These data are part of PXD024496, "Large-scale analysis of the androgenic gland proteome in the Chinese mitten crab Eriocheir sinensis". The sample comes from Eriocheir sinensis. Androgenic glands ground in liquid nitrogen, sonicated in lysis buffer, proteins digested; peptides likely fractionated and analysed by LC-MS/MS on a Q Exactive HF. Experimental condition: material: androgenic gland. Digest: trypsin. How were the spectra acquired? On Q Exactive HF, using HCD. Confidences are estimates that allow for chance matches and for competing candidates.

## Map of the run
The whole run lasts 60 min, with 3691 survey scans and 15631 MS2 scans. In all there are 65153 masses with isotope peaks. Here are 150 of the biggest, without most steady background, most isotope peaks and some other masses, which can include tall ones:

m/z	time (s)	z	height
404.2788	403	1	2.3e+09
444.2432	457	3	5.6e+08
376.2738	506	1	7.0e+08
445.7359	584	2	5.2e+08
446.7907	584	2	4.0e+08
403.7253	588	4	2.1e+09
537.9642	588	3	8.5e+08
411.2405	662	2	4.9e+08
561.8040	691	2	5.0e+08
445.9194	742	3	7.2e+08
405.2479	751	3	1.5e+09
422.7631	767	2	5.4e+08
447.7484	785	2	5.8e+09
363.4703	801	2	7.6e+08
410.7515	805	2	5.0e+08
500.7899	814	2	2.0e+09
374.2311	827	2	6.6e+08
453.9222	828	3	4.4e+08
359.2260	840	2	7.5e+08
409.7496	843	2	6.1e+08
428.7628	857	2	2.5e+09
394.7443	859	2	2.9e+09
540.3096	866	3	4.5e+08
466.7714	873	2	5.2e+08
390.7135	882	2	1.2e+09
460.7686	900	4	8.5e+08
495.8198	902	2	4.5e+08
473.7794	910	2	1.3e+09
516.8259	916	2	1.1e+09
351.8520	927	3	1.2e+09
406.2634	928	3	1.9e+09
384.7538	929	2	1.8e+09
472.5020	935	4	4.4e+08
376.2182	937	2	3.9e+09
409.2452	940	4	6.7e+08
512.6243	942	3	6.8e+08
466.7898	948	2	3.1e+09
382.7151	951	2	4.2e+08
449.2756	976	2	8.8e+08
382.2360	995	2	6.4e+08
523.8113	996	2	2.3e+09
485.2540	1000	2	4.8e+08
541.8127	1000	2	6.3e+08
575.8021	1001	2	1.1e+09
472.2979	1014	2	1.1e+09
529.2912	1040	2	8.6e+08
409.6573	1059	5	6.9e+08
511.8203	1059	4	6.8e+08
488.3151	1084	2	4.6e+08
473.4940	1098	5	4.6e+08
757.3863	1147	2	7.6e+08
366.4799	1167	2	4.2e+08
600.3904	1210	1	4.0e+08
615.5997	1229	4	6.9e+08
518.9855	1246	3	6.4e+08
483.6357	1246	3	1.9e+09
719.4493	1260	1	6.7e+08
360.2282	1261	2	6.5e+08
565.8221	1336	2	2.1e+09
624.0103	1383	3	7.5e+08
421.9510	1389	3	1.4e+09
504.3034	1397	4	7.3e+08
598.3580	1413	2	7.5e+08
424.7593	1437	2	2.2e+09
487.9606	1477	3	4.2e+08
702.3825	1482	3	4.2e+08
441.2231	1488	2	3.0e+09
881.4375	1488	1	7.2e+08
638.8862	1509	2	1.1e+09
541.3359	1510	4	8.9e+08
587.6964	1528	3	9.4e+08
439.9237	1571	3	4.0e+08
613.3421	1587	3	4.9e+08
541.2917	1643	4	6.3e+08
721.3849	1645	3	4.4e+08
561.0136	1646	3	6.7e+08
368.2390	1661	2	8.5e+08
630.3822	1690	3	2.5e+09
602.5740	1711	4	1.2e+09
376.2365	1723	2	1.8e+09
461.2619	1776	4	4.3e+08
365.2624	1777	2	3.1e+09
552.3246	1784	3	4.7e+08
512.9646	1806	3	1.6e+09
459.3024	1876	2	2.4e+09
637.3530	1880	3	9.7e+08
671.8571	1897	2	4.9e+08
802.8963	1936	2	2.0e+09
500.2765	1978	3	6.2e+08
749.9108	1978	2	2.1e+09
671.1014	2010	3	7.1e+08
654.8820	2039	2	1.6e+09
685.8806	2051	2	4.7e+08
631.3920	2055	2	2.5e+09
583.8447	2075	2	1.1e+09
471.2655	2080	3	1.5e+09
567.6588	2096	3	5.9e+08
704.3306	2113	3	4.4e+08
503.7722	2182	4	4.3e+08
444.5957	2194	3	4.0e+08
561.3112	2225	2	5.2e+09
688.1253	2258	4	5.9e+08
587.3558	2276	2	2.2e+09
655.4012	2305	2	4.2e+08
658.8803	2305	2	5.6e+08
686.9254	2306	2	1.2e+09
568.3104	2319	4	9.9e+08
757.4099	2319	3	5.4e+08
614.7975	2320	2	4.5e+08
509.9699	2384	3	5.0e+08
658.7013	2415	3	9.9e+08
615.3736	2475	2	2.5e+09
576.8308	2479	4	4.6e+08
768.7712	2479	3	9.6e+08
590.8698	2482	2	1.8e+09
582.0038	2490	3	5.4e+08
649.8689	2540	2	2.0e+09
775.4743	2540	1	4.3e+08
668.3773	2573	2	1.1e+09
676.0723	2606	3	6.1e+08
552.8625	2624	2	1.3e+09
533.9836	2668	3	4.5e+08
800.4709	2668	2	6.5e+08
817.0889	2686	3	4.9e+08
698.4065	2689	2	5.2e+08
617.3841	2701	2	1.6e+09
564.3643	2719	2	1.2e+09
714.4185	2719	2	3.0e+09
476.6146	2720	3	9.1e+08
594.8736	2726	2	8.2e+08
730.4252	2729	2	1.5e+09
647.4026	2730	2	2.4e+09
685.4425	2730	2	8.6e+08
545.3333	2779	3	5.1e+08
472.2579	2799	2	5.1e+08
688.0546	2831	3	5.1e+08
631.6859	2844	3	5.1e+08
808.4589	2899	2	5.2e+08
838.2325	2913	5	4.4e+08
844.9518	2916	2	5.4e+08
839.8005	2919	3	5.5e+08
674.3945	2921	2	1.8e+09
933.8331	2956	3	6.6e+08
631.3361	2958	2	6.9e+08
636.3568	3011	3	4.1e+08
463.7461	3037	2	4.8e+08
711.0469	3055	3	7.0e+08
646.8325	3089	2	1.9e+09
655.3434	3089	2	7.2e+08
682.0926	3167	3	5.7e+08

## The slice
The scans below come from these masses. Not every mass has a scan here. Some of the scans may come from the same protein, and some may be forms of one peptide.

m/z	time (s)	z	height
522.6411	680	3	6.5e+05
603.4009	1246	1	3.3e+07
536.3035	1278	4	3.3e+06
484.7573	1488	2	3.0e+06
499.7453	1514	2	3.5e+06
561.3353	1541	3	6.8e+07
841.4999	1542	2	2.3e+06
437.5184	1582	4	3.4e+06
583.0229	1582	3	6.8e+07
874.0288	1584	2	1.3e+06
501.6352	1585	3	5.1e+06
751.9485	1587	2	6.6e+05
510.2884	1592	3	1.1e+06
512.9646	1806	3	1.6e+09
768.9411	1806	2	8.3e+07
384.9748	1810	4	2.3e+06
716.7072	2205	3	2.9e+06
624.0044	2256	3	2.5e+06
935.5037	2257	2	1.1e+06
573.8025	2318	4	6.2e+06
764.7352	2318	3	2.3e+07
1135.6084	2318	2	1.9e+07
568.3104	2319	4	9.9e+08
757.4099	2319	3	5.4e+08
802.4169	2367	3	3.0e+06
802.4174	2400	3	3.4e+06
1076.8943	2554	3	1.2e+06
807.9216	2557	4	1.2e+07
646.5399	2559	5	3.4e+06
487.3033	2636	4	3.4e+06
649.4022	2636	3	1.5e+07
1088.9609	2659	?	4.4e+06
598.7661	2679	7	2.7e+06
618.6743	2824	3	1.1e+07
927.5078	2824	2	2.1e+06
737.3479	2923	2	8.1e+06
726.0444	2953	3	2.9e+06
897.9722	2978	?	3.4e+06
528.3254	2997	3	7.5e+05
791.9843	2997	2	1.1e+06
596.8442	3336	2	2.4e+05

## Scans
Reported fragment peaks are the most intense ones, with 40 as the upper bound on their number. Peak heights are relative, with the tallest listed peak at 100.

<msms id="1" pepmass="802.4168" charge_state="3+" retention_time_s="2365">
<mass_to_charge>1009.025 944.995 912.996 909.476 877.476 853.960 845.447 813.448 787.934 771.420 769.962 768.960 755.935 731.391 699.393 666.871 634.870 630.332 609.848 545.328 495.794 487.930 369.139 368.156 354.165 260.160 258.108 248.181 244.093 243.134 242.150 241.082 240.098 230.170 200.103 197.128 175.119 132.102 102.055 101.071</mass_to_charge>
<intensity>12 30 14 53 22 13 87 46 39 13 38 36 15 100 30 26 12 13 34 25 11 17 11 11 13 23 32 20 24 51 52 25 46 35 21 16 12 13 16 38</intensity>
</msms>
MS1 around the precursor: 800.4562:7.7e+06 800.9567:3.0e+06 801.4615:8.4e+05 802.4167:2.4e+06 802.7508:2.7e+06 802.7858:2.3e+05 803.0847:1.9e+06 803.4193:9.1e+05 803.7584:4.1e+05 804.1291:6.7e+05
Identified fragments:
132.102	y1 +L
260.160	y2 +Q
495.794	b4^2
545.328	b5^2 +V
609.848	b6^2 +E
666.871	b7^2 +N
731.391	b8^2 +E
787.934	b9^2 +L
845.447	b10^2 +D
909.476	b11^2 +Q
944.995	b12^2 +A
1009.025	b13^2 +Q
242.150	y2-18
243.134	y2-17
200.103	int QA
240.098	int QE-18
244.093	int EN
258.108	int QE
101.071	Q immonium
102.055	E immonium
230.170	whole tag
Call: (tmt)-K(tmt)M(ox)QQVENELDQAQEQL (0.99)
Source protein: Tropomyosin (A4URH3, Eriocheir sinensis)

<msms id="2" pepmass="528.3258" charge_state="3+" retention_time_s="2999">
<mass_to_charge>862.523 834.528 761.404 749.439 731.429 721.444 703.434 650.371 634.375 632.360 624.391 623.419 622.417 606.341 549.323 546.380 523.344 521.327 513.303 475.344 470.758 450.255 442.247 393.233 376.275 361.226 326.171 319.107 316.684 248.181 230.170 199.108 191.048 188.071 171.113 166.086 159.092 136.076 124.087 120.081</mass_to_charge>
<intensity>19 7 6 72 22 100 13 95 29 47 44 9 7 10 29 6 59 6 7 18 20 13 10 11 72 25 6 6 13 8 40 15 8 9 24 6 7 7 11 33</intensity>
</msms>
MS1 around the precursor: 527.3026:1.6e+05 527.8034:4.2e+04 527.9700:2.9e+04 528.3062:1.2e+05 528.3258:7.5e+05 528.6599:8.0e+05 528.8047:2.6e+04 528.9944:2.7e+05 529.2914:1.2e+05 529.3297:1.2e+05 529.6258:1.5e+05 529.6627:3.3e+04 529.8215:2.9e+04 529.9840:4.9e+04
Identified fragments:
376.275	y1 +K(tmt)
523.344	y2 +F
624.391	y3 +T
721.444	y4 +P
361.226	y4^2
834.528	y5 +L
393.233	b1 +(tmt)-Y
450.255	b2 +G
549.323	b3 +V
650.371	b4 +T
749.439	b5 +V
862.523	b6 +L
703.434	y4-18
632.360	b4-18
731.429	b5-18
521.327	a3
171.113	int PT-28
199.108	int PT
120.081	F immonium
136.076	Y immonium
230.170	whole tag
Call: (tmt)-YGVTVLPTFK(tmt) (0.99)
Source protein: Maltose/maltodextrin-binding periplasmic protein (malE, P0AEX9, Escherichia coli)

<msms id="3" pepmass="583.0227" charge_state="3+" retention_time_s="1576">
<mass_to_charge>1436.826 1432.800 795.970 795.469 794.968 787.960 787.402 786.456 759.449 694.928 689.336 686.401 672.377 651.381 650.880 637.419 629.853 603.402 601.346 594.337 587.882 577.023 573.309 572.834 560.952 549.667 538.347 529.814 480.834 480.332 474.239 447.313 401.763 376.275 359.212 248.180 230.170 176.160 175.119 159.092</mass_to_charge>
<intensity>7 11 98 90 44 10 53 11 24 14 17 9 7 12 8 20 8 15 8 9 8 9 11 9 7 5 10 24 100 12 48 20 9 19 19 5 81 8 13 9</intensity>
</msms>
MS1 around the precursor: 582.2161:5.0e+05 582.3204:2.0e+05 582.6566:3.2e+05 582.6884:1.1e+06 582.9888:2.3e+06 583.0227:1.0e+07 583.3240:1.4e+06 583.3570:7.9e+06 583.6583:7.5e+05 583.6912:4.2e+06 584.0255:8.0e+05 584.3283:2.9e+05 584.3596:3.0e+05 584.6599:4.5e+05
Identified fragments:
376.275	y1 +K(tmt)
447.313	y2 +A
603.402	y4 +GV
480.834	y5^2 +K(tmt)
538.347	y6^2 +D
587.882	y7^2 +V
637.419	y8^2 +V
694.928	y9^2 +D
359.212	b1 +(tmt)-E
474.239	b2 +D
573.309	b3 +V
672.377	b4 +V
787.402	b5 +D
572.834	b6^2 +K(tmt)
601.346	b7^2 +G
650.880	b8^2 +V
686.401	b9^2 +A
577.023	precursor-18^3
230.170	whole tag
651.381	b8^2 isotope
Call: (tmt)-EDVVDK(tmt)GVAK(tmt) (0.99)
Source protein: Selenoprotein M (Selenom, G4WAW9, Eriocheir sinensis)

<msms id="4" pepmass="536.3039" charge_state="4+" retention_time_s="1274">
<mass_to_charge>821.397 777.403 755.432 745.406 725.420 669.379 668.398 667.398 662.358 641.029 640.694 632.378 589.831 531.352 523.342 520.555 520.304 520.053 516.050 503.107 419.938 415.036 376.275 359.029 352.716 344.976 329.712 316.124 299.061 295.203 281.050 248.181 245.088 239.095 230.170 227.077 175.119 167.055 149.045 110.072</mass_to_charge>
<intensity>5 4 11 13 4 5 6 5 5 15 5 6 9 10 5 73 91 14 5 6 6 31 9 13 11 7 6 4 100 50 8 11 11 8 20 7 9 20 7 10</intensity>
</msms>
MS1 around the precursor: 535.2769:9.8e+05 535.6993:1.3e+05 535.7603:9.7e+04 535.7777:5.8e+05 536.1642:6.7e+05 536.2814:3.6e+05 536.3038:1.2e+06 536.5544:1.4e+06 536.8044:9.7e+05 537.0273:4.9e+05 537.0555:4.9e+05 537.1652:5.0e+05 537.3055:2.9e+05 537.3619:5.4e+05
Identified fragments:
175.119	y1 +R
295.203	y3^2 +GK(tmt)
352.716	y4^2 +N(deam)
821.397	b5
589.831	b6^2 +K(tmt)
777.403	b9^2 +IM(ox)N(deam)
520.304	precursor-64^4
230.170	whole tag
520.555	precursor-64^4 isotope
Call: (tmt)-FTNNDK(tmt)IM(ox)N(deam)GK(tmt)R (0.40)
Source protein: Etse (Etse, A0AAU6S4G7, Eriocheir sinensis), if the peptide is right

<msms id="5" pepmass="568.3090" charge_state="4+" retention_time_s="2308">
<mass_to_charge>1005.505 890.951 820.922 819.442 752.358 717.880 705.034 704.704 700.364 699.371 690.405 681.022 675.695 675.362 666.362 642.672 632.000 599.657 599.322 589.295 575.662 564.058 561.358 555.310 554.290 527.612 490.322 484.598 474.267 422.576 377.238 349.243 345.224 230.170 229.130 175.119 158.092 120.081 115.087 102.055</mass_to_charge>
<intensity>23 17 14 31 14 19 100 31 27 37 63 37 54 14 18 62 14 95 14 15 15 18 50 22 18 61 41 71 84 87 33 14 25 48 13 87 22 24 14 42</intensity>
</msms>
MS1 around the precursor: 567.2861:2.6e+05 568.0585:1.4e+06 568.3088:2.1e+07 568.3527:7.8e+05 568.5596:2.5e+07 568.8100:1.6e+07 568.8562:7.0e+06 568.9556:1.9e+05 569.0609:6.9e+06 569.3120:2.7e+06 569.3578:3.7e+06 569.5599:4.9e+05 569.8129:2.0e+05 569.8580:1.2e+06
Identified fragments:
175.119	y1 +R
345.224	y3 +VA
474.267	y4 +E
589.295	y5 +D
752.358	y6 +Y
555.310	y7^2 +K(tmt)
422.576	y8^3 +R
484.598	y10^3 +AD
527.612	y11^3 +E
890.951	y13^2 +AE
632.000	y14^3 +L
377.238	b1 +(tmt)-F
490.322	b2 +L
561.358	b3 +A
690.405	b4 +E
819.442	b5 +E
1005.505	b7 +AD
599.657	b11^3
642.672	b12^3 +E
675.695	b13^3 +V
699.371	b14^3 +A
158.092	y1-17
229.130	y2-17
717.880	y10-17^2
349.243	a1
564.058	precursor-17^4
102.055	E immonium
120.081	F immonium
230.170	whole tag
Call: (tmt)-FLAEEADRK(tmt)YDEVAR (0.99)
Source protein: Tropomyosin (A4URH3, Eriocheir sinensis)

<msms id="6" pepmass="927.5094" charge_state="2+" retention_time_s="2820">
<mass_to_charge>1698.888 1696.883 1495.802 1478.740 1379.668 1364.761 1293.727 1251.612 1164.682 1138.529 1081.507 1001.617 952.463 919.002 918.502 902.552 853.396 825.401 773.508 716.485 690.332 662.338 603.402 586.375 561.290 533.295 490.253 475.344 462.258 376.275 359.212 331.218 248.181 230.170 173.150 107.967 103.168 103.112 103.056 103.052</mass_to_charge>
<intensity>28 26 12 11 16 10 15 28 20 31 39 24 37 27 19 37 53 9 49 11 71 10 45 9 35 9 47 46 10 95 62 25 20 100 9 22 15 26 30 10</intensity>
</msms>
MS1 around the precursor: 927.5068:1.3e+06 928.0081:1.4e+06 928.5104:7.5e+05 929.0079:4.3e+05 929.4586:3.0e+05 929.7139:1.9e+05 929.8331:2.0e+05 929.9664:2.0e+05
Identified fragments:
376.275	y1 +K(tmt)
475.344	y2 +V
603.402	y3 +Q
716.485	y4 +I
773.508	y5 +G
902.552	y6 +E
1001.617	y7 +V
1164.682	y8 +Y
1293.727	y9 +E
1364.761	y10 +A
1495.802	y11 +M
359.212	b1 +(tmt)-E
490.253	b2 +M
561.290	b3 +A
690.332	b4 +E
853.396	b5 +Y
952.463	b6 +V
1081.507	b7 +E
1138.529	b8 +G
1251.612	b9 +I
1379.668	b10 +Q
1478.740	b11 +V
586.375	y3-17
331.218	a1
462.258	a2
533.295	a3
662.338	a4
825.401	a5
918.502	precursor-18^2
919.002	precursor-17^2
230.170	whole tag
Call: (tmt)-EMAEYVEGIQVK(tmt) (0.99)
Source protein: superoxide dismutase (MnSOD, I6LKW8, Eriocheir sinensis)

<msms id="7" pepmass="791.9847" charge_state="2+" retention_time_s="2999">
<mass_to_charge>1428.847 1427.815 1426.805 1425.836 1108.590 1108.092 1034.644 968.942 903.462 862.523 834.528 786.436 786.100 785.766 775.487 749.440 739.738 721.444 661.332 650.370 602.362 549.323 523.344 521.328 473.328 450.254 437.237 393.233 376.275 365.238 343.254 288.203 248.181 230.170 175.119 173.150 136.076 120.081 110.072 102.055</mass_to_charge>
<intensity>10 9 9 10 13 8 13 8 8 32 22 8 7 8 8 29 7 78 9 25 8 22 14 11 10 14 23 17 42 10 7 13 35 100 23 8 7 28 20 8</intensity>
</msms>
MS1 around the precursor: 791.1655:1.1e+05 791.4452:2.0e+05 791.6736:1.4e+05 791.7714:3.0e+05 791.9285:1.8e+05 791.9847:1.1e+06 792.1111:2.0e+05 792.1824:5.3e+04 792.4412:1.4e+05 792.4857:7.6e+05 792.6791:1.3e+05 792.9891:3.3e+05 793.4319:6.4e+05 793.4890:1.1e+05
Same neutral mass as scan 2, at another charge and at about the same time. Recurring here: that scan's b3, b4, b5, b6, y1, y2, y4 and y5.
Identified fragments:
376.275	y1 +K(tmt)
523.344	y2 +F
721.444	y4 +PT
834.528	y5 +L
1034.644	y7 +TV
393.233	b1 +(tmt)-Y
450.254	b2 +G
549.323	b3 +V
650.370	b4 +T
749.440	b5 +V
862.523	b6 +L
365.238	a1
521.328	a3
120.081	F immonium
136.076	Y immonium
230.170	whole tag
Call: (tmt)-YGVTVLPTFK(tmt) (0.99)
Source protein: Maltose/maltodextrin-binding periplasmic protein (malE, P0AEX9, Escherichia coli)

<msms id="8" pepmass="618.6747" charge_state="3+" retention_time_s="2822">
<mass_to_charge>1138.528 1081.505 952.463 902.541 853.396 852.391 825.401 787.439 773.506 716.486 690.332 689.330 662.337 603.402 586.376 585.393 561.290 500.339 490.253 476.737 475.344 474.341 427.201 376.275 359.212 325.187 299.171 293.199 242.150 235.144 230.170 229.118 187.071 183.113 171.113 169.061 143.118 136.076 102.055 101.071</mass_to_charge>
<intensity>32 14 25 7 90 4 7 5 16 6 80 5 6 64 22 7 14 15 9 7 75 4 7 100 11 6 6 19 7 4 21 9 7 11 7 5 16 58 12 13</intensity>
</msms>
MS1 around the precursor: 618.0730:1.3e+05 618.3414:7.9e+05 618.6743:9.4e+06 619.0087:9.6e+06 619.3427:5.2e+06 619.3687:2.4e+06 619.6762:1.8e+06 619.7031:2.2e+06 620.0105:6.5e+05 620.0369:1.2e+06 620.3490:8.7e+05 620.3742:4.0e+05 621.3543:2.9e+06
The same neutral mass as scan 6, in a different charge state and at about the same time. The peaks in common include that scan's b6, b7, b8, y1, y2, y3, y4 and y5.
Identified fragments:
376.275	y1 +K(tmt)
475.344	y2 +V
603.402	y3 +Q
716.486	y4 +I
773.506	y5 +G
359.212	b1 +(tmt)-E
490.253	b2 +M
561.290	b3 +A
690.332	b4 +E
853.396	b5 +Y
952.463	b6 +V
1081.505	b7 +E
1138.528	b8 +G
585.393	y3-18
586.376	y3-17
662.337	a4
825.401	a5
143.118	int GI-28
169.061	int EG-18
171.113	int GI
187.071	int EG
229.118	int VE
242.150	int IQ
299.171	int GIQ
101.071	Q immonium
102.055	E immonium
136.076	Y immonium
230.170	whole tag
Call: (tmt)-EMAEYVEGIQVK(tmt) (0.99)
Source protein: superoxide dismutase (MnSOD, I6LKW8, Eriocheir sinensis)

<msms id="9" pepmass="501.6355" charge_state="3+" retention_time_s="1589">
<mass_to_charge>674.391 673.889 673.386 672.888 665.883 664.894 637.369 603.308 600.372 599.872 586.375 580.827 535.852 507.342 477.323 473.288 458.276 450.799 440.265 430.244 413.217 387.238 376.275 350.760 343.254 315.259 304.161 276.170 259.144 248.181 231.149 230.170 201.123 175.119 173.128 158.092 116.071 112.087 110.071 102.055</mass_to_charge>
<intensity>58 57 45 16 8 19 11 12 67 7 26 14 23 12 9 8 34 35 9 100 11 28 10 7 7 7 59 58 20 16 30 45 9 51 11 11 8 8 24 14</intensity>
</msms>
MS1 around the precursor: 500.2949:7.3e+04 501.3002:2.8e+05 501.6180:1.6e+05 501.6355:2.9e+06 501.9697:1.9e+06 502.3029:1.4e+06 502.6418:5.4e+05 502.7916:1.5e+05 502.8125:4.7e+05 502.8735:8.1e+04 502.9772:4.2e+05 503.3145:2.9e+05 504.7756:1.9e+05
Identified fragments:
175.119	y1 +R
304.161	y2 +E
603.308	y5 +LGE
580.827	y8^2 +K(tmt)AE
343.254	b1 +(tmt)-I
350.760	b2^2 +K(tmt)
450.799	b4^2 +AE
507.342	b5^2 +L
535.852	b6^2 +G
600.372	b7^2 +E
664.894	b8^2 +E
158.092	y1-17
315.259	a1
102.055	E immonium
112.087	R-17 immonium
230.170	whole tag
Call: (tmt)-IK(tmt)AELGEER (0.99)
Source protein: superoxide dismutase (MnSOD, I6LKW8, Eriocheir sinensis)

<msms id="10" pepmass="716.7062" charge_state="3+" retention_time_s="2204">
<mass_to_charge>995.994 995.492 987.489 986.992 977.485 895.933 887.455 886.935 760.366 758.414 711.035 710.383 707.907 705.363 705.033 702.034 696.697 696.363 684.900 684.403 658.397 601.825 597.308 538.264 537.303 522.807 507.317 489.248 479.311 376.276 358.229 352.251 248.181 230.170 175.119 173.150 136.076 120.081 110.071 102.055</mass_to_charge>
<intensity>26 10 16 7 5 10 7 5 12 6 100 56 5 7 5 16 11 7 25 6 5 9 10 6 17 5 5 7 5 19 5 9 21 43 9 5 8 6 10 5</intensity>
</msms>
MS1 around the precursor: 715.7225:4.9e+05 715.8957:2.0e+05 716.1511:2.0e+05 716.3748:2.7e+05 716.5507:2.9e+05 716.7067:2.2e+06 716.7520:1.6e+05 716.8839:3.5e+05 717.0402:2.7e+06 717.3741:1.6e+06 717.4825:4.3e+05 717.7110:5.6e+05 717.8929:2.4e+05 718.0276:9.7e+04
Identified fragments: no ion series assigned
Call: unassigned

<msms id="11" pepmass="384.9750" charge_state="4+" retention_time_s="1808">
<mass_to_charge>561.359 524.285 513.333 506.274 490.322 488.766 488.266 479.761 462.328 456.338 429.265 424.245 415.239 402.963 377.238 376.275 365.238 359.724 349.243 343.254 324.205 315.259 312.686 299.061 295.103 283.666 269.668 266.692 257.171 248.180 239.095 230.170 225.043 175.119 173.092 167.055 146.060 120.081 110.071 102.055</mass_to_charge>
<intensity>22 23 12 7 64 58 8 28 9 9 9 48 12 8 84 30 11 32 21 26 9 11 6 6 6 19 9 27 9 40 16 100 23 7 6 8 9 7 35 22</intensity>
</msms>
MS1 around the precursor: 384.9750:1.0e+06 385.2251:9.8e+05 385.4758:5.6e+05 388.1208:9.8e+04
Relative to scan 5, this peptide measures about 733.34 Da lighter. Recurring here: scan 5's b1, b2 and b3. Shifted by that mass, divided by the ion's charge: scan 5's y13^2 to 524.285 (y7^2 here).
Identified fragments:
376.275	y1 +K(tmt)
266.692	y2^2 +R
324.205	y3^2 +D
359.724	y4^2 +A
424.245	y5^2 +E
488.766	y6^2 +E
524.285	y7^2 +A
377.238	b1 +(tmt)-F
490.322	b2 +L
561.359	b3 +A
415.239	y5-18^2
479.761	y6-18^2
349.243	a1
462.328	a2
102.055	E immonium
120.081	F immonium
230.170	whole tag
Call: (tmt)-FLAEEADRK(tmt) (0.99)
Source protein: Tropomyosin (A4URH3, Eriocheir sinensis)

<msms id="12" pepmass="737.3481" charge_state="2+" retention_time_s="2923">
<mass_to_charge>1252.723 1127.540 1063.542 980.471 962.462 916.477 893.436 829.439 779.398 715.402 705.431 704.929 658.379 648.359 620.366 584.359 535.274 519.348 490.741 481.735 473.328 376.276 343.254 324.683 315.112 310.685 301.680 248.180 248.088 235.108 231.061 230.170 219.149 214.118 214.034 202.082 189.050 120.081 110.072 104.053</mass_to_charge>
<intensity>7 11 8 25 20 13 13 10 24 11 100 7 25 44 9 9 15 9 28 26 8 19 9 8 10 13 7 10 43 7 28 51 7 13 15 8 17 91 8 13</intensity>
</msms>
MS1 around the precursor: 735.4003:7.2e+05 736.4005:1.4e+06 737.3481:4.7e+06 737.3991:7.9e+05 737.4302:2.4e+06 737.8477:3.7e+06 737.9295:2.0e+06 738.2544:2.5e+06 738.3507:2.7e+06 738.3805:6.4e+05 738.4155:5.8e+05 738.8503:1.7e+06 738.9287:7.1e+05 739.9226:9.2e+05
Identified fragments:
248.088	y2 +ND
535.274	b3 +(tmt)-AM(ox)S
648.359	b4 +I
779.398	b5 +M
893.436	b6 +N
980.471	b7 +S
1127.540	b8 +F
231.061	y2-17
584.359	b4-64
715.402	b5-64
829.439	b6-64
916.477	b7-64
962.462	b7-18
1063.542	b8-64
620.366	a4
202.082	int NS
214.118	int VN
235.108	int SF
104.053	M immonium
120.081	F immonium
230.170	whole tag
Call: (tmt)-AM(ox)SIMNSFVND (0.99)
Source protein: Histone H2B (A0A0N7G737, Eriocheir sinensis)

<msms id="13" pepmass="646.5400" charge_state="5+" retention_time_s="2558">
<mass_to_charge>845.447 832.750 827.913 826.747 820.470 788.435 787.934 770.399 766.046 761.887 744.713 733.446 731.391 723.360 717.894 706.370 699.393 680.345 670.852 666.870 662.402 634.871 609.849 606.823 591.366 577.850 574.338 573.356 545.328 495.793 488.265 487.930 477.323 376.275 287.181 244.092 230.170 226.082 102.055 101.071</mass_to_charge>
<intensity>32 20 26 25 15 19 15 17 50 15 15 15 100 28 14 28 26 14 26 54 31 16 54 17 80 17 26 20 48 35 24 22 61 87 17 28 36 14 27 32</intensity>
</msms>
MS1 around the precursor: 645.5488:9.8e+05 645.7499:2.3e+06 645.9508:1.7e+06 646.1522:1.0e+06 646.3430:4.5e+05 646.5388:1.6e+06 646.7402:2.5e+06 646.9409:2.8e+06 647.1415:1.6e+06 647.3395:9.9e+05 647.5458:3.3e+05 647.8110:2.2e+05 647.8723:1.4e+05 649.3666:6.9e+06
Compared with scan 1, this peptide measures about 823.44 Da heavier. Recurring here: that scan's b4^2, b5^2, b6^2, b7^2, b8^2, b9^2 and b10^2.
Identified fragments:
376.275	y1 +K(tmt)
477.323	y2 +T
591.366	y3 +N
662.402	y4 +A
733.446	y5 +A
820.470	y6 +S
606.823	y9^2 +E(na)QL
670.852	y10^2 +Q
706.370	y11^2 +A
770.399	y12^2 +Q
827.913	y13^2 +D
495.793	b4^2
545.328	b5^2 +V
609.849	b6^2 +E
666.870	b7^2 +N
731.391	b8^2 +E
787.934	b9^2 +L
845.447	b10^2 +D
573.356	y3-18
574.338	y3-17
287.181	y3-18^2
761.887	y12-17^2
226.082	int EN-18
244.092	int EN
101.071	Q immonium
102.055	E immonium
230.170	whole tag
788.435	b9^2 isotope
Call: (tmt)-K(tmt)M(ox)QQVENELDQAQEQLSAANTK(tmt) with a sodium ion in place of a proton (+21.982 Da) (unlocalised) (0.90)
Source protein: Tropomyosin (A4URH3, Eriocheir sinensis)

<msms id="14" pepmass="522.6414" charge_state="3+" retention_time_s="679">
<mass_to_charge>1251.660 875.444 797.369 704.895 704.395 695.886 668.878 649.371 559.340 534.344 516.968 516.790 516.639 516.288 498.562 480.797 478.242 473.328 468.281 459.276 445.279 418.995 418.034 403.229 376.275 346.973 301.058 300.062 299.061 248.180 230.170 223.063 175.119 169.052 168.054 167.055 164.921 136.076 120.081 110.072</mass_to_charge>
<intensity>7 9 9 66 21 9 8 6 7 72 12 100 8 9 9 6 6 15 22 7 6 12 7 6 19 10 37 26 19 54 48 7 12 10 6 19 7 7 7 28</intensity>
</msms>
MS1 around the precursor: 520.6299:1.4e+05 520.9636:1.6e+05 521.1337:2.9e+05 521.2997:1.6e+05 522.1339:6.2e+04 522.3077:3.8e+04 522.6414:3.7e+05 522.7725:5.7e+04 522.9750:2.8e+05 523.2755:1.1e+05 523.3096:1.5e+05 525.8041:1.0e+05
Identified fragments:
376.275	y1 +K(tmt)
534.344	y3 +GT
649.371	y4 +N(deam)
459.276	b4^2
516.790	b5^2 +N(deam)
516.639	precursor-18^3
516.968	precursor-17^3
559.340	int K(tmt)NS
230.170	whole tag
Call: (tmt)-EK(tmt)NSN(deam)GTK(tmt) (0.35)
Source protein: Etse (Etse, A0AAU6S4G7, Eriocheir sinensis), if the peptide is right

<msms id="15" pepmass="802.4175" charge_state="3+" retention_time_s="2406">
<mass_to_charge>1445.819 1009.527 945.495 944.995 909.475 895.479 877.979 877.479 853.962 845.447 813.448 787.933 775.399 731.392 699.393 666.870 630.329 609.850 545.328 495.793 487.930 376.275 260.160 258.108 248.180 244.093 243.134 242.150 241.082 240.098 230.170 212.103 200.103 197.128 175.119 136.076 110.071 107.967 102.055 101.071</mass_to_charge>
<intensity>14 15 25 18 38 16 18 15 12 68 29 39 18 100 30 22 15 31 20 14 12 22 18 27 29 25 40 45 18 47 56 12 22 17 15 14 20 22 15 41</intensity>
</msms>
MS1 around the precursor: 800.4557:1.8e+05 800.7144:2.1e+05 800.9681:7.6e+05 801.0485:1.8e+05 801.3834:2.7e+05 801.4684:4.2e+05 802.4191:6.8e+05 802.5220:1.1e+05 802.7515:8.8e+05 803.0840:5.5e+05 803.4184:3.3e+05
Same precursor as scan 1. Shared peaks include scan 1's b6^2, b7^2, b8^2, b9^2, b10^2, b11^2, b12^2 and y2.
Identified fragments:
260.160	y2 +QL
495.793	b4^2
545.328	b5^2 +V
609.850	b6^2 +E
666.870	b7^2 +N
731.392	b8^2 +E
787.933	b9^2 +L
845.447	b10^2 +D
909.475	b11^2 +Q
944.995	b12^2 +A
242.150	y2-18
243.134	y2-17
101.071	Q immonium
102.055	E immonium
230.170	whole tag
945.495	b12^2 isotope
Call: (tmt)-K(tmt)M(ox)QQVENELDQAQEQL (0.99)
Source protein: Tropomyosin (A4URH3, Eriocheir sinensis)

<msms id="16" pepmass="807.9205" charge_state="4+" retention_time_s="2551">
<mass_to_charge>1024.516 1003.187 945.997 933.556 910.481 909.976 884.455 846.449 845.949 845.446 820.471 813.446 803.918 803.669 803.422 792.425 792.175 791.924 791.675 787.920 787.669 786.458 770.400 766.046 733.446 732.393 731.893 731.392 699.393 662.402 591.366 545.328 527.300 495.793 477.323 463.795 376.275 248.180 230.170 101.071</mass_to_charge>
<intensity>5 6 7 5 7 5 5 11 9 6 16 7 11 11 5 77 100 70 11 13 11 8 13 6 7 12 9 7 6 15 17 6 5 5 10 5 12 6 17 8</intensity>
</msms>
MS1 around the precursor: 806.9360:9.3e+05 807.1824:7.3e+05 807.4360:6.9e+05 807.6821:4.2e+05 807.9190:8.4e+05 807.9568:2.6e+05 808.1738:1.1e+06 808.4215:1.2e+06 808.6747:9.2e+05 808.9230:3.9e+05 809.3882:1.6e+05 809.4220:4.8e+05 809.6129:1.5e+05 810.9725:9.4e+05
Same neutral mass as scan 13, in a different charge state and at about the same time. Shared peaks include that scan's b10^2, y1, y2, y3, y4, y5, y6 and y12^2.
Identified fragments:
376.275	y1 +K(tmt)
477.323	y2 +T
591.366	y3 +N
662.402	y4 +A
733.446	y5 +A
820.471	y6 +S
933.556	y7 +L
770.400	y12^2
884.455	y14^2 +LD
495.793	b4^2
545.328	b5^2 +V
731.392	b8^2 +ENE
845.446	b10^2 +LD
791.924	precursor-64^4
803.422	precursor-18^4
803.669	precursor-17^4
101.071	Q immonium
230.170	whole tag
731.893	b8^2 isotope
732.393	b8^2 2nd isotope
792.175	precursor-64^4 isotope
792.425	precursor-64^4 2nd isotope
803.918	precursor-17^4 isotope
845.949	b10^2 isotope
846.449	b10^2 2nd isotope
Call: (tmt)-K(tmt)M(ox)QQVENELDQAQEQLSAANTK(tmt) with a sodium ion in place of a proton (+21.982 Da); the site is not settled (0.90)
Source protein: Tropomyosin (A4URH3, Eriocheir sinensis)

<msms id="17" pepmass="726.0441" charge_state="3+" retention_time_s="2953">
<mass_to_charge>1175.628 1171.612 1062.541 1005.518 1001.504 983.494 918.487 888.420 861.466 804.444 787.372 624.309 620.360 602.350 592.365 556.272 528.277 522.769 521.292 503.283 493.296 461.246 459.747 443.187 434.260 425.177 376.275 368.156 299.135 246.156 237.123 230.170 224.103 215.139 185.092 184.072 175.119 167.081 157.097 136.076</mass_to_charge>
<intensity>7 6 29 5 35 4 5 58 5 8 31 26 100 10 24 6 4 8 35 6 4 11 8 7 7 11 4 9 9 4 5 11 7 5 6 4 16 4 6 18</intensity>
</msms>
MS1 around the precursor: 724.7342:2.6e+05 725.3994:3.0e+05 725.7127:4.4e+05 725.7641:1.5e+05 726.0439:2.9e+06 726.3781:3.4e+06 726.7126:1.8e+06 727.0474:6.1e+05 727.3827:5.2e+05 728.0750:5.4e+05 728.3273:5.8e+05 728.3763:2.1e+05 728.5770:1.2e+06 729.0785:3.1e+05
Identified fragments:
175.119	y1 +R
246.156	y2 +A
461.246	y4 +NT
624.309	y5 +Y
787.372	y6 +Y
888.420	y7 +T
1001.504	y8 +L
1171.612	y10 +GL
434.260	b2 +(tmt)-GF
521.292	b3 +S
620.360	b4 +V
804.444	b6 +PS
861.466	b7 +G
918.487	b8 +G
1005.518	b9 +S
1062.541	b10 +G
1175.628	b11 +L
983.494	y8-18
503.283	b3-18
602.350	b4-18
493.296	a3
592.365	a4
157.097	int PS-28
167.081	int PS-18
185.092	int PS
215.139	int LT
299.135	int PSGG
443.187	int PSGGSG
136.076	Y immonium
230.170	whole tag
Call: (tmt)-GFSVPSGGSGLLTYYNTAR (0.99)
Source protein: Etse (Etse, A0AAU6S4G7, Eriocheir sinensis)

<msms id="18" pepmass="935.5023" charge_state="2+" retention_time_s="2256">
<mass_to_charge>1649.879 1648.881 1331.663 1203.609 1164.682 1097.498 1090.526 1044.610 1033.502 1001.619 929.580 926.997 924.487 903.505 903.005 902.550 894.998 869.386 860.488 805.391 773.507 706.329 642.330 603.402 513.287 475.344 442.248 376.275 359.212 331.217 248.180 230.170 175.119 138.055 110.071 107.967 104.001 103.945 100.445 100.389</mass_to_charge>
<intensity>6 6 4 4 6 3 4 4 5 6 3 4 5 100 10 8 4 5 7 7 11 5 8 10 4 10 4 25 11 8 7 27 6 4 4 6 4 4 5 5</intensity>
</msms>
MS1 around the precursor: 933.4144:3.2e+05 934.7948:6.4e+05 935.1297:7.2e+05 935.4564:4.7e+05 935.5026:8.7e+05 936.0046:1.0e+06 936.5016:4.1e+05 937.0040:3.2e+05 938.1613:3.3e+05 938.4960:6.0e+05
Relative to scan 6, this peptide measures about 15.99 Da heavier. Recurring here: scan 6's b1, y1, y2, y3, y5, y6, y7 and y8. Shifted by that mass: that scan's b4 to 706.329, b5 to 869.386, b7 to 1097.498.
Identified fragments:
376.275	y1 +K(tmt)
475.344	y2 +V
603.402	y3 +Q
773.507	y5 +GI
902.550	y6 +E
1001.619	y7 +V
1164.682	y8 +Y
359.212	b1 +(tmt)-E
706.329	b4 +M(ox)AE
869.386	b5 +Y
1097.498	b7 +VE
442.248	b2-64
513.287	b3-64
642.330	b4-64
805.391	b5-64
1033.502	b7-64
1090.526	b8-64
1203.609	b9-64
1331.663	b10-64
331.217	a1
903.505	precursor-64^2
926.997	precursor-17^2
230.170	whole tag
Call: (tmt)-EM(ox)AEYVEGIQVK(tmt) (0.99)
Source protein: superoxide dismutase (MnSOD, I6LKW8, Eriocheir sinensis)

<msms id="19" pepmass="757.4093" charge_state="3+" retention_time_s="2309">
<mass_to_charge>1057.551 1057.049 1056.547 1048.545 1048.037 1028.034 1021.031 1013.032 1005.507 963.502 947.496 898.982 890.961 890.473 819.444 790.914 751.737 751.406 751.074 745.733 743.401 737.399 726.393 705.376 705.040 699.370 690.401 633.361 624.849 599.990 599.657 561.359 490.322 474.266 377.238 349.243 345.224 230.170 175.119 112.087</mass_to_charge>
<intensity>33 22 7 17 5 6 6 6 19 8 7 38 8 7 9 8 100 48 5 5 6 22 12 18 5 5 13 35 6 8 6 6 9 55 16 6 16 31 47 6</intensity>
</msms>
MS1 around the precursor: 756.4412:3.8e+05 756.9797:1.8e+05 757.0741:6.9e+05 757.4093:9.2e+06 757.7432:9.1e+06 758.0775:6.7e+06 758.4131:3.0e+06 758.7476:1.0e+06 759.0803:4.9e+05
The same neutral mass as scan 5, in a different charge state and at about the same time. The peaks in common include that scan's b3, b4, b5, b7, y1, y3, y4 and y13^2.
Identified fragments:
175.119	y1 +R
345.224	y3 +VA
474.266	y4 +E
633.361	y8^2
726.393	y10^2 +AD
790.914	y11^2 +E
890.961	y13^2 +AE
947.496	y14^2 +L
377.238	b1 +(tmt)-F
490.322	b2 +L
561.359	b3 +A
690.401	b4 +E
819.444	b5 +E
890.473	b6 +A
1005.507	b7 +D
898.982	b11^2
963.502	b12^2 +E
1013.032	b13^2 +V
624.849	y8-17^2
349.243	a1
751.406	precursor-18^3
751.737	precursor-17^3
112.087	R-17 immonium
230.170	whole tag
Call: (tmt)-FLAEEADRK(tmt)YDEVAR (0.99)
Source protein: Tropomyosin (A4URH3, Eriocheir sinensis)

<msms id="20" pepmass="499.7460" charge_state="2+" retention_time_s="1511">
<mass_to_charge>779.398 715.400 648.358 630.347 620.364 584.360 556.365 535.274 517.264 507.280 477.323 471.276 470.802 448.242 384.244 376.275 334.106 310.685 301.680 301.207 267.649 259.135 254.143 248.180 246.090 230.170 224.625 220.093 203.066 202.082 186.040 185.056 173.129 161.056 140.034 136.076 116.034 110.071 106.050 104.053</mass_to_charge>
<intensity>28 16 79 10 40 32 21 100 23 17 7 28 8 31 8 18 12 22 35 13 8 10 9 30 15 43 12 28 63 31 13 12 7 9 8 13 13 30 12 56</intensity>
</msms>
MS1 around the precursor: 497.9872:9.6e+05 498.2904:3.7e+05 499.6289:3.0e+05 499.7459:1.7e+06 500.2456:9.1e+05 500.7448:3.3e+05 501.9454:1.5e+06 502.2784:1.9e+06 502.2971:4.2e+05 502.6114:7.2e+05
Compared with scan 12, the neutral mass is about 475.20 Da lighter. Recurring here: scan 12's b3, b4 and b5.
Identified fragments:
106.050	y1 +S
220.093	y2 +N
301.207	b1 +(tmt)-A
448.242	b2 +M(ox)
535.274	b3 +S
648.358	b4 +I
779.398	b5 +M
202.082	y2-18
203.066	y2-17
334.106	y3-17
384.244	b2-64
471.276	b3-64
517.264	b3-18
584.360	b4-64
630.347	b4-18
715.400	b5-64
507.280	a3
620.364	a4
246.090	int MN
104.053	M immonium
230.170	whole tag
Call: (tmt)-AM(ox)SIMNS (0.99)
Source protein: Histone H2B (A0A0N7G737, Eriocheir sinensis)

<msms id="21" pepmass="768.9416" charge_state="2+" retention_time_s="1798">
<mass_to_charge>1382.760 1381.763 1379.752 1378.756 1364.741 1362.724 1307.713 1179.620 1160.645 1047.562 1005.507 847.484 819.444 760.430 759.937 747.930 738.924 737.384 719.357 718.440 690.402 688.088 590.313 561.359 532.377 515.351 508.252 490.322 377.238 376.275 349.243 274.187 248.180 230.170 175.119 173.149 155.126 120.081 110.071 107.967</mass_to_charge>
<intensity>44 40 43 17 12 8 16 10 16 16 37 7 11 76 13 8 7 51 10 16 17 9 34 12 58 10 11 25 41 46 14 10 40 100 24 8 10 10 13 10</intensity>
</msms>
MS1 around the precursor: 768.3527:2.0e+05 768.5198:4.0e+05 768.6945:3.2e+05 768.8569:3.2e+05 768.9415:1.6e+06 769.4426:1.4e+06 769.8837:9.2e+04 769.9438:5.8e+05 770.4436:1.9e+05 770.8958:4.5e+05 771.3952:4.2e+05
Same neutral mass as scan 11, in a different charge state and at about the same time. Recurring here: scan 11's b1, b2, b3 and y1.
Identified fragments:
376.275	y1 +K(tmt)
532.377	y2 +R
718.440	y4 +AD
847.484	y5 +E
1047.562	y7 +AE
1160.645	y8 +L
377.238	b1 +(tmt)-F
490.322	b2 +L
561.359	b3 +A
690.402	b4 +E
819.444	b5 +E
1005.507	b7 +AD
515.351	y2-17
349.243	a1
759.937	precursor-18^2
760.430	precursor-17^2
120.081	F immonium
230.170	whole tag
Call: (tmt)-FLAEEADRK(tmt) (0.99)
Source protein: Tropomyosin (A4URH3, Eriocheir sinensis)

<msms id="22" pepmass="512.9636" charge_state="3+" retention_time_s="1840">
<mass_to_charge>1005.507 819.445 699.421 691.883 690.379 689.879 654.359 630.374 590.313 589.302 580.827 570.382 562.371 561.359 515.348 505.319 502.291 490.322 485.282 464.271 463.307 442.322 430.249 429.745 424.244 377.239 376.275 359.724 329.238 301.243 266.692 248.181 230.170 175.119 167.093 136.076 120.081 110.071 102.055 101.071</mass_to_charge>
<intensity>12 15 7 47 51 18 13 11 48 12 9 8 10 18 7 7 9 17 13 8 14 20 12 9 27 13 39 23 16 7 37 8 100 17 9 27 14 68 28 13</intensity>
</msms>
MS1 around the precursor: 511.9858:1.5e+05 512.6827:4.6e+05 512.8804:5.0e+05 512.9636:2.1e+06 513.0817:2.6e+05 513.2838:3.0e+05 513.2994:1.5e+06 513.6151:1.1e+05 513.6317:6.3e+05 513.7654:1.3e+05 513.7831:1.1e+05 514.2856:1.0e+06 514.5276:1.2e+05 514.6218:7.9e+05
The same neutral mass as scan 21, in a different charge state. Recurring here: scan 21's b1, b2, b3, b5, b7 and y1.
Identified fragments:
376.275	y1 +K(tmt)
266.692	y2^2 +R
359.724	y4^2 +AD
424.244	y5^2 +E
580.827	y8^2 +LAE
377.239	b1 +(tmt)-F
490.322	b2 +L
561.359	b3 +A
819.445	b5 +EE
1005.507	b7 +AD
515.348	y2-17
630.374	y3-17
102.055	E immonium
120.081	F immonium
230.170	whole tag
Call: (tmt)-FLAEEADRK(tmt) (0.99)
Source protein: Tropomyosin (A4URH3, Eriocheir sinensis)

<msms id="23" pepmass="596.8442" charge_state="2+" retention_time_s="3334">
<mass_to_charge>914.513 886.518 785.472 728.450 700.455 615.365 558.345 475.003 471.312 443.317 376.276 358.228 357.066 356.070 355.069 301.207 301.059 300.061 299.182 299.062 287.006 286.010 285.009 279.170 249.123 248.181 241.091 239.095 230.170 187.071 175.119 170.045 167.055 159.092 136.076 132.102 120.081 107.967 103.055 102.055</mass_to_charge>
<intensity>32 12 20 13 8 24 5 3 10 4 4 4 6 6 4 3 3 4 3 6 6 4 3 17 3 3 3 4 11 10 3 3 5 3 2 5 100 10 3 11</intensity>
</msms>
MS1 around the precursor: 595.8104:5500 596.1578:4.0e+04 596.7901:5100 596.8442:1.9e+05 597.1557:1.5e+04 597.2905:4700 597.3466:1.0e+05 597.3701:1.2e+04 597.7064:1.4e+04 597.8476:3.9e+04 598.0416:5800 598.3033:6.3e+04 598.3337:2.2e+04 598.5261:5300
Identified fragments:
132.102	y1 +L
279.170	y2 +F
301.207	b1 +(tmt)-A
358.228	b2 +G
471.312	b3 +I
558.345	b4 +S
615.365	b5 +G
728.450	b6 +L
785.472	b7 +G
914.513	b8 +E
443.317	a3
700.455	a6
886.518	a8
187.071	int GE
102.055	E immonium
120.081	F immonium
230.170	whole tag
Call: (tmt)-AGISGLGEFL (0.99)
Source protein: Ferritin (D3YHP5, Eriocheir sinensis)

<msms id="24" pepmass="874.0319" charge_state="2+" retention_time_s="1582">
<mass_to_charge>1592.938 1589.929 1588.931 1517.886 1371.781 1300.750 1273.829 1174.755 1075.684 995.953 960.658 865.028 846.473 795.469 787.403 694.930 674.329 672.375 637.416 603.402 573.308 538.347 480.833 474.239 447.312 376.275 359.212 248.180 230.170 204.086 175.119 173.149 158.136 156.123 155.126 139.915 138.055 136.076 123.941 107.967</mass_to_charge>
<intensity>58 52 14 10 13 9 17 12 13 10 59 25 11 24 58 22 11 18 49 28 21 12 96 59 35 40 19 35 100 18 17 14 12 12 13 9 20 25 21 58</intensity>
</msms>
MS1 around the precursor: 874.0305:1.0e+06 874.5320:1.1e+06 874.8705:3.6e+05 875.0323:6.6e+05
Same neutral mass as scan 3, at another charge and at about the same time. Recurring here: scan 3's b5, y1, y2, y4, y5^2, y6^2, y8^2 and y9^2.
Identified fragments:
376.275	y1 +K(tmt)
447.312	y2 +A
603.402	y4 +GV
960.658	y5 +K(tmt)
480.833	y5^2
1075.684	y6 +D
538.347	y6^2
1174.755	y7 +V
1273.829	y8 +V
637.416	y8^2
694.930	y9^2 +D
359.212	b1 +(tmt)-E
474.239	b2 +D
573.308	b3 +V
672.375	b4 +V
787.403	b5 +D
1300.750	b8 +K(tmt)GV
1371.781	b9 +A
865.028	precursor-18^2
230.170	whole tag
Call: (tmt)-EDVVDK(tmt)GVAK(tmt) (0.99)
Source protein: Selenoprotein M (Selenom, G4WAW9, Eriocheir sinensis)

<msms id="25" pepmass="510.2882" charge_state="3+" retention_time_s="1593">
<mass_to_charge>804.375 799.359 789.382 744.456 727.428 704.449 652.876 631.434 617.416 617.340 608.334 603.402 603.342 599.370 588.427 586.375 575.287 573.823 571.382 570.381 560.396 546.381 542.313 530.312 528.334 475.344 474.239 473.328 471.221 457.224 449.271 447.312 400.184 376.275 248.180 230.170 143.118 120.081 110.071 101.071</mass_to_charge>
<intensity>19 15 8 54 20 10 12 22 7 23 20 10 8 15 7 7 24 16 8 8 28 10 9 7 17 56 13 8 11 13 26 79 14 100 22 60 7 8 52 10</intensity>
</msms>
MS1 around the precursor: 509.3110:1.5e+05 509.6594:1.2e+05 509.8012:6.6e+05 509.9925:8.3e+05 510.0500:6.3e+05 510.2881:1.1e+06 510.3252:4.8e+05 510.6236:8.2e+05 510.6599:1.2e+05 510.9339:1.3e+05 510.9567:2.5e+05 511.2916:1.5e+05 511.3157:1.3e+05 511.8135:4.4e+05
Identified fragments:
376.275	y1 +K(tmt)
447.312	y2 +A
546.381	y3 +V
617.416	y4 +A
799.359	b5
400.184	b5^2
110.071	H immonium
230.170	whole tag
Call: (tmt)-HMEN(deam)GLAVAK(tmt) (0.90)
Source protein: cystathionine gamma-lyase (A0AAU7YU67, Eriocheir sinensis)

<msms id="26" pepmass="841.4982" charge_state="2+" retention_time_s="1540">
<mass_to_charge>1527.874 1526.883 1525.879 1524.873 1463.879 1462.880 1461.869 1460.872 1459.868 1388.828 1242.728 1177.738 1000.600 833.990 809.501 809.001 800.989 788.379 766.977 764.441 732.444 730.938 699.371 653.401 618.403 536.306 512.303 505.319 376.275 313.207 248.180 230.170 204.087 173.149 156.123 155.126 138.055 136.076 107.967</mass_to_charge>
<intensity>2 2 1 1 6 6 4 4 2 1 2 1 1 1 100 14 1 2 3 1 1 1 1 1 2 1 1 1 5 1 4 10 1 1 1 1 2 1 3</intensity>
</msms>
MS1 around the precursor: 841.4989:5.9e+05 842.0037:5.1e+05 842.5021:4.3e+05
Identified fragments:
376.275	y1 +K(tmt)
505.319	y2 +E
618.403	y3 +L
1177.738	y6 +AMK(tmt)
653.401	y7^2 +Q
512.303	b3-64
1000.600	b5-64
1242.728	b7-64
809.501	precursor-64^2
230.170	whole tag
Call: (tmt)-M(ox)QAMK(tmt)LEK(tmt) (0.90)
Source protein: Tropomyosin (A4URH3, Eriocheir sinensis)

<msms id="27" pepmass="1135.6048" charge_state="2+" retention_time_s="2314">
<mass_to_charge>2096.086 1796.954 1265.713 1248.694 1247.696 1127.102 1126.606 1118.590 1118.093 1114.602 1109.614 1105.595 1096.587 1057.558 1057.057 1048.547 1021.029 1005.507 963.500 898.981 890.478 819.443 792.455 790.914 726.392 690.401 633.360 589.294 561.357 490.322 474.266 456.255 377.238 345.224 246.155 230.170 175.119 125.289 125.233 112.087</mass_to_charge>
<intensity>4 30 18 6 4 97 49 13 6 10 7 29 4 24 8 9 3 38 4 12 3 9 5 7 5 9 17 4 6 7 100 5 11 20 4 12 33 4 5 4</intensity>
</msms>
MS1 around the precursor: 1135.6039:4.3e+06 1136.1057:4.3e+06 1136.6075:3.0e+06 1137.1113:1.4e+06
Same neutral mass as scan 19, in a different charge state and at about the same time. The peaks in common include that scan's b11^2, b12^2, y1, y3, y4, y8^2, y10^2 and y11^2.
Identified fragments:
175.119	y1 +R
246.155	y2 +A
345.224	y3 +V
474.266	y4 +E
589.294	y5 +D
1109.614	y7 +K(tmt)Y
1265.713	y8 +R
633.360	y8^2
726.392	y10^2 +AD
790.914	y11^2 +E
377.238	b1 +(tmt)-F
490.322	b2 +L
561.357	b3 +A
690.401	b4 +E
819.443	b5 +E
890.478	b6 +A
1005.507	b7 +D
1796.954	b11
898.981	b11^2
963.500	b12^2 +E
2096.086	b14 +VA
1048.547	b14^2
456.255	y4-18
1247.696	y8-18
1248.694	y8-17
1126.606	precursor-18^2
1127.102	precursor-17^2
792.455	int DRK(tmt)Y
112.087	R-17 immonium
230.170	whole tag
Call: (tmt)-FLAEEADRK(tmt)YDEVAR (0.90)
Source protein: Tropomyosin (A4URH3, Eriocheir sinensis)

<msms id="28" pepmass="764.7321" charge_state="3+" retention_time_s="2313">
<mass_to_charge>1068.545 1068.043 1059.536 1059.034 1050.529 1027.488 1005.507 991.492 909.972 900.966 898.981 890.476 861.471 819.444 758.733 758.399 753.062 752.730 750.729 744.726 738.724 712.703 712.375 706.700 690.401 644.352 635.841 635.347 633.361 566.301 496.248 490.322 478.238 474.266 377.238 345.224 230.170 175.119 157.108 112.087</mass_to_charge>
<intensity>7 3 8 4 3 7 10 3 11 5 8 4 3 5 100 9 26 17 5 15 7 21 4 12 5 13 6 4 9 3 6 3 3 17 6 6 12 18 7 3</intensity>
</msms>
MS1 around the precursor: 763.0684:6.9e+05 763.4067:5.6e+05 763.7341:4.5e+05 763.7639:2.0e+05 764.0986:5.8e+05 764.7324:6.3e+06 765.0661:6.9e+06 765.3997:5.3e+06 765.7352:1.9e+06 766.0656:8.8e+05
Relative to scan 5, the neutral mass is about 21.97 Da heavier. The peaks in common include that scan's b1, b2, b4, b5, y1, y3 and y4. Moved by the same mass: that scan's b7 to 1027.488.
Identified fragments:
175.119	y1 +R
345.224	y3 +VA
474.266	y4 +E
633.361	y8^2
377.238	b1 +(tmt)-F
490.322	b2 +L
690.401	b4 +AE
819.444	b5 +E
890.476	b6 +A
1027.488	b7 +D(na)
909.972	b11^2
1059.536	b14^2 +EVA
157.108	y1-18
900.966	b11-18^2
758.733	precursor-18^3
112.087	R-17 immonium
230.170	whole tag
Call: (tmt)-FLAEEADRK(tmt)YDEVAR, carrying a sodium ion in place of a proton (+21.982 Da) at an undetermined site (0.90)
Source protein: Tropomyosin (A4URH3, Eriocheir sinensis)

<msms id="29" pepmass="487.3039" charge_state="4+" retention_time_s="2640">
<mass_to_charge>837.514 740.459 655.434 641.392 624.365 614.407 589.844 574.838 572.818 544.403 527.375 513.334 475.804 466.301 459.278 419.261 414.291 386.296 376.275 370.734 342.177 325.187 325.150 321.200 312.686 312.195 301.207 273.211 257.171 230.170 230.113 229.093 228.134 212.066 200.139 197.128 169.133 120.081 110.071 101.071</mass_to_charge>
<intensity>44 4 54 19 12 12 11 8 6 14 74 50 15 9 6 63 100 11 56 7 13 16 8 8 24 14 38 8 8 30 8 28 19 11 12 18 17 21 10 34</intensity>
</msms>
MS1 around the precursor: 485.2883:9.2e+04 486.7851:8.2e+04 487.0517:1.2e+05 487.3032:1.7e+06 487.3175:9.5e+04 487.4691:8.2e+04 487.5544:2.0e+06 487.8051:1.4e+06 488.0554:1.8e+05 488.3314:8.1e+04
Identified fragments:
376.275	y1 +K(tmt)
513.334	y2 +H
257.171	y2^2
641.392	y3 +Q
321.200	y3^2
740.459	y4 +V
370.734	y4^2
837.514	y5 +P
419.261	y5^2
475.804	y6^2 +L
589.844	y8^2 +NN
301.207	b1 +(tmt)-A
414.291	b2 +I
527.375	b3 +L
655.434	b4 +Q
624.365	y3-17
312.686	y3-17^2
273.211	a1
386.296	a2
169.133	int PV-28
197.128	int PV
200.139	int LN-28
228.134	int LN
229.093	int NN
325.187	int NLP
342.177	int LNN
101.071	Q immonium
110.071	H immonium
230.170	whole tag
Call: (tmt)-AILQLNNLPVQHK(tmt) (0.99)
Source protein: Sex-lethal (Sxl1, V9PP85, Eriocheir sinensis)

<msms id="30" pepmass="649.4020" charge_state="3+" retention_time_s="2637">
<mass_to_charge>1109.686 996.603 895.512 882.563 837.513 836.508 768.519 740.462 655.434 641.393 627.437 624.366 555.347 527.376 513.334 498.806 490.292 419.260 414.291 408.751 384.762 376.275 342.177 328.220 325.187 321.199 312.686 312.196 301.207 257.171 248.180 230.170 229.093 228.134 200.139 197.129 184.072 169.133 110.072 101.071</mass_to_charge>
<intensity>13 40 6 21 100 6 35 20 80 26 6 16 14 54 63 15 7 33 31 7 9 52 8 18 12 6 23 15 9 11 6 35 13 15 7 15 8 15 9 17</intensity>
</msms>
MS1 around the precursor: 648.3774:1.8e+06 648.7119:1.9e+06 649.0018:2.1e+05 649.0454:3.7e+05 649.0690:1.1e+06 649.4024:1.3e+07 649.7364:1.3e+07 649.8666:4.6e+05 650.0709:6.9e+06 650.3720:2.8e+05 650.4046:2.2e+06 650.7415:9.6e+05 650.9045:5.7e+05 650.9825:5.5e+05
Same neutral mass as scan 29, in a different charge state and at about the same time. Recurring here: that scan's y1, y2, y2^2, y3, y3^2, y4, y5 and y5^2.
Identified fragments:
376.275	y1 +K(tmt)
513.334	y2 +H
257.171	y2^2
641.393	y3 +Q
321.199	y3^2
740.462	y4 +V
837.513	y5 +P
419.260	y5^2
301.207	b1 +(tmt)-A
414.291	b2 +I
527.376	b3 +L
655.434	b4 +Q
768.519	b5 +L
882.563	b6 +N
996.603	b7 +N
1109.686	b8 +L
624.366	y3-17
312.686	y3-17^2
627.437	a4
169.133	int PV-28
197.129	int PV
200.139	int LN-28
228.134	int LN
229.093	int NN
325.187	int NLP
342.177	int LNN
101.071	Q immonium
110.072	H immonium
230.170	whole tag
Call: (tmt)-AILQLNNLPVQHK(tmt) (0.99)
Source protein: Sex-lethal (Sxl1, V9PP85, Eriocheir sinensis)

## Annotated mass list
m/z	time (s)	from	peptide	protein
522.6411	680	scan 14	(tmt)-EK(tmt)NSN(deam)GTK(tmt) (only a guess)	Etse, if the peptide is right
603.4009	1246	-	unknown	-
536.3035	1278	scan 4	(tmt)-FTNNDK(tmt)IM(ox)N(deam)GK(tmt)R (only a guess)	Etse, if the peptide is right
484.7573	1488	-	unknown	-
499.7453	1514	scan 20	(tmt)-AM(ox)SIMNS	Histone H2B (A0A0N7G737)
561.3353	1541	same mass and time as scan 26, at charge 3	(tmt)-M(ox)QAMK(tmt)LEK(tmt)	Tropomyosin (A4URH3)
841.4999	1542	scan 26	(tmt)-M(ox)QAMK(tmt)LEK(tmt)	Tropomyosin (A4URH3)
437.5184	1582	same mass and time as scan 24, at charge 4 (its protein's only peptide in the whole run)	(tmt)-EDVVDK(tmt)GVAK(tmt)	Selenom (rests on one peptide)
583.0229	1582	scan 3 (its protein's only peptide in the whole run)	(tmt)-EDVVDK(tmt)GVAK(tmt)	Selenom (rests on one peptide)
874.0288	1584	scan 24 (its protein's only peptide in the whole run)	(tmt)-EDVVDK(tmt)GVAK(tmt)	Selenom (rests on one peptide)
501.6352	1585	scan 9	(tmt)-IK(tmt)AELGEER	MnSOD
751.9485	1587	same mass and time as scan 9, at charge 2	(tmt)-IK(tmt)AELGEER	MnSOD
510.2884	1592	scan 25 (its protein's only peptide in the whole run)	(tmt)-HMEN(deam)GLAVAK(tmt)	cystathionine gamma-lyase (A0AAU7YU67) (rests on one peptide)
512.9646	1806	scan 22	(tmt)-FLAEEADRK(tmt)	Tropomyosin (A4URH3)
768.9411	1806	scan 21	(tmt)-FLAEEADRK(tmt)	Tropomyosin (A4URH3)
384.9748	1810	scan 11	(tmt)-FLAEEADRK(tmt)	Tropomyosin (A4URH3)
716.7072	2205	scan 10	unknown	-
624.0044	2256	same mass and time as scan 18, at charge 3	(tmt)-EM(ox)AEYVEGIQVK(tmt)	MnSOD
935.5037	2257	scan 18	(tmt)-EM(ox)AEYVEGIQVK(tmt)	MnSOD
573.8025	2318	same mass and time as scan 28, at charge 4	(tmt)-FLAEEADRK(tmt)YDEVAR with a sodium ion in place of a proton (+21.982 Da) (unlocalised)	Tropomyosin (A4URH3)
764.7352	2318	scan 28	(tmt)-FLAEEADRK(tmt)YDEVAR + a sodium ion in place of a proton (+21.982 Da) (site open)	Tropomyosin (A4URH3)
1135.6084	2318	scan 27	(tmt)-FLAEEADRK(tmt)YDEVAR	Tropomyosin (A4URH3)
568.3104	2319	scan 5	(tmt)-FLAEEADRK(tmt)YDEVAR	Tropomyosin (A4URH3)
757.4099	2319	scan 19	(tmt)-FLAEEADRK(tmt)YDEVAR	Tropomyosin (A4URH3)
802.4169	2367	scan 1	(tmt)-K(tmt)M(ox)QQVENELDQAQEQL	Tropomyosin (A4URH3)
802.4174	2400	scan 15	(tmt)-K(tmt)M(ox)QQVENELDQAQEQL	Tropomyosin (A4URH3)
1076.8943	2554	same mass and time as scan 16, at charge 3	(tmt)-K(tmt)M(ox)QQVENELDQAQEQLSAANTK(tmt) plus a sodium ion in place of a proton (+21.982 Da), site not determined	Tropomyosin (A4URH3)
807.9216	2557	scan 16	(tmt)-K(tmt)M(ox)QQVENELDQAQEQLSAANTK(tmt) with a sodium ion in place of a proton (+21.982 Da) (unlocalised)	Tropomyosin (A4URH3)
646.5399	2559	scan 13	(tmt)-K(tmt)M(ox)QQVENELDQAQEQLSAANTK(tmt) with a sodium ion in place of a proton (+21.982 Da) (unlocalised)	Tropomyosin (A4URH3)
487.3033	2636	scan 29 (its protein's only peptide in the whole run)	(tmt)-AILQLNNLPVQHK(tmt)	Sxl1 (rests on one peptide)
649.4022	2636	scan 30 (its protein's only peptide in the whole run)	(tmt)-AILQLNNLPVQHK(tmt)	Sxl1 (rests on one peptide)
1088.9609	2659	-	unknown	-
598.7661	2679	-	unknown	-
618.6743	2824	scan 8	(tmt)-EMAEYVEGIQVK(tmt)	MnSOD
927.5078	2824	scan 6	(tmt)-EMAEYVEGIQVK(tmt)	MnSOD
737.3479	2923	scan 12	(tmt)-AM(ox)SIMNSFVND	Histone H2B (A0A0N7G737)
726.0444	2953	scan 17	(tmt)-GFSVPSGGSGLLTYYNTAR	Etse
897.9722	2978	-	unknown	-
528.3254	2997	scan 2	(tmt)-YGVTVLPTFK(tmt)	malE
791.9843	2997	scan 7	(tmt)-YGVTVLPTFK(tmt)	malE
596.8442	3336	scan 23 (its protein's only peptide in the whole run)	(tmt)-AGISGLGEFL	Ferritin (D3YHP5) (rests on one peptide)

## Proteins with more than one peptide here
- Scans 1, 5, 11, 13, 15, 16, 19, 21, 22, 26, 27 and 28: 5 peptides of Tropomyosin (A4URH3, Eriocheir sinensis). These scans cover residues 8-15, 49-70 and 153-167 of its 284 residues.
- Scans 6, 8, 9 and 18: 2 peptides of superoxide dismutase (MnSOD, I6LKW8, Eriocheir sinensis). These scans cover residues 43-54 and 75-83 of its 286 residues.
- Scans 12 and 20: 2 peptides of Histone H2B (A0A0N7G737, Eriocheir sinensis). These scans cover residues 56-66 of its 123 residues.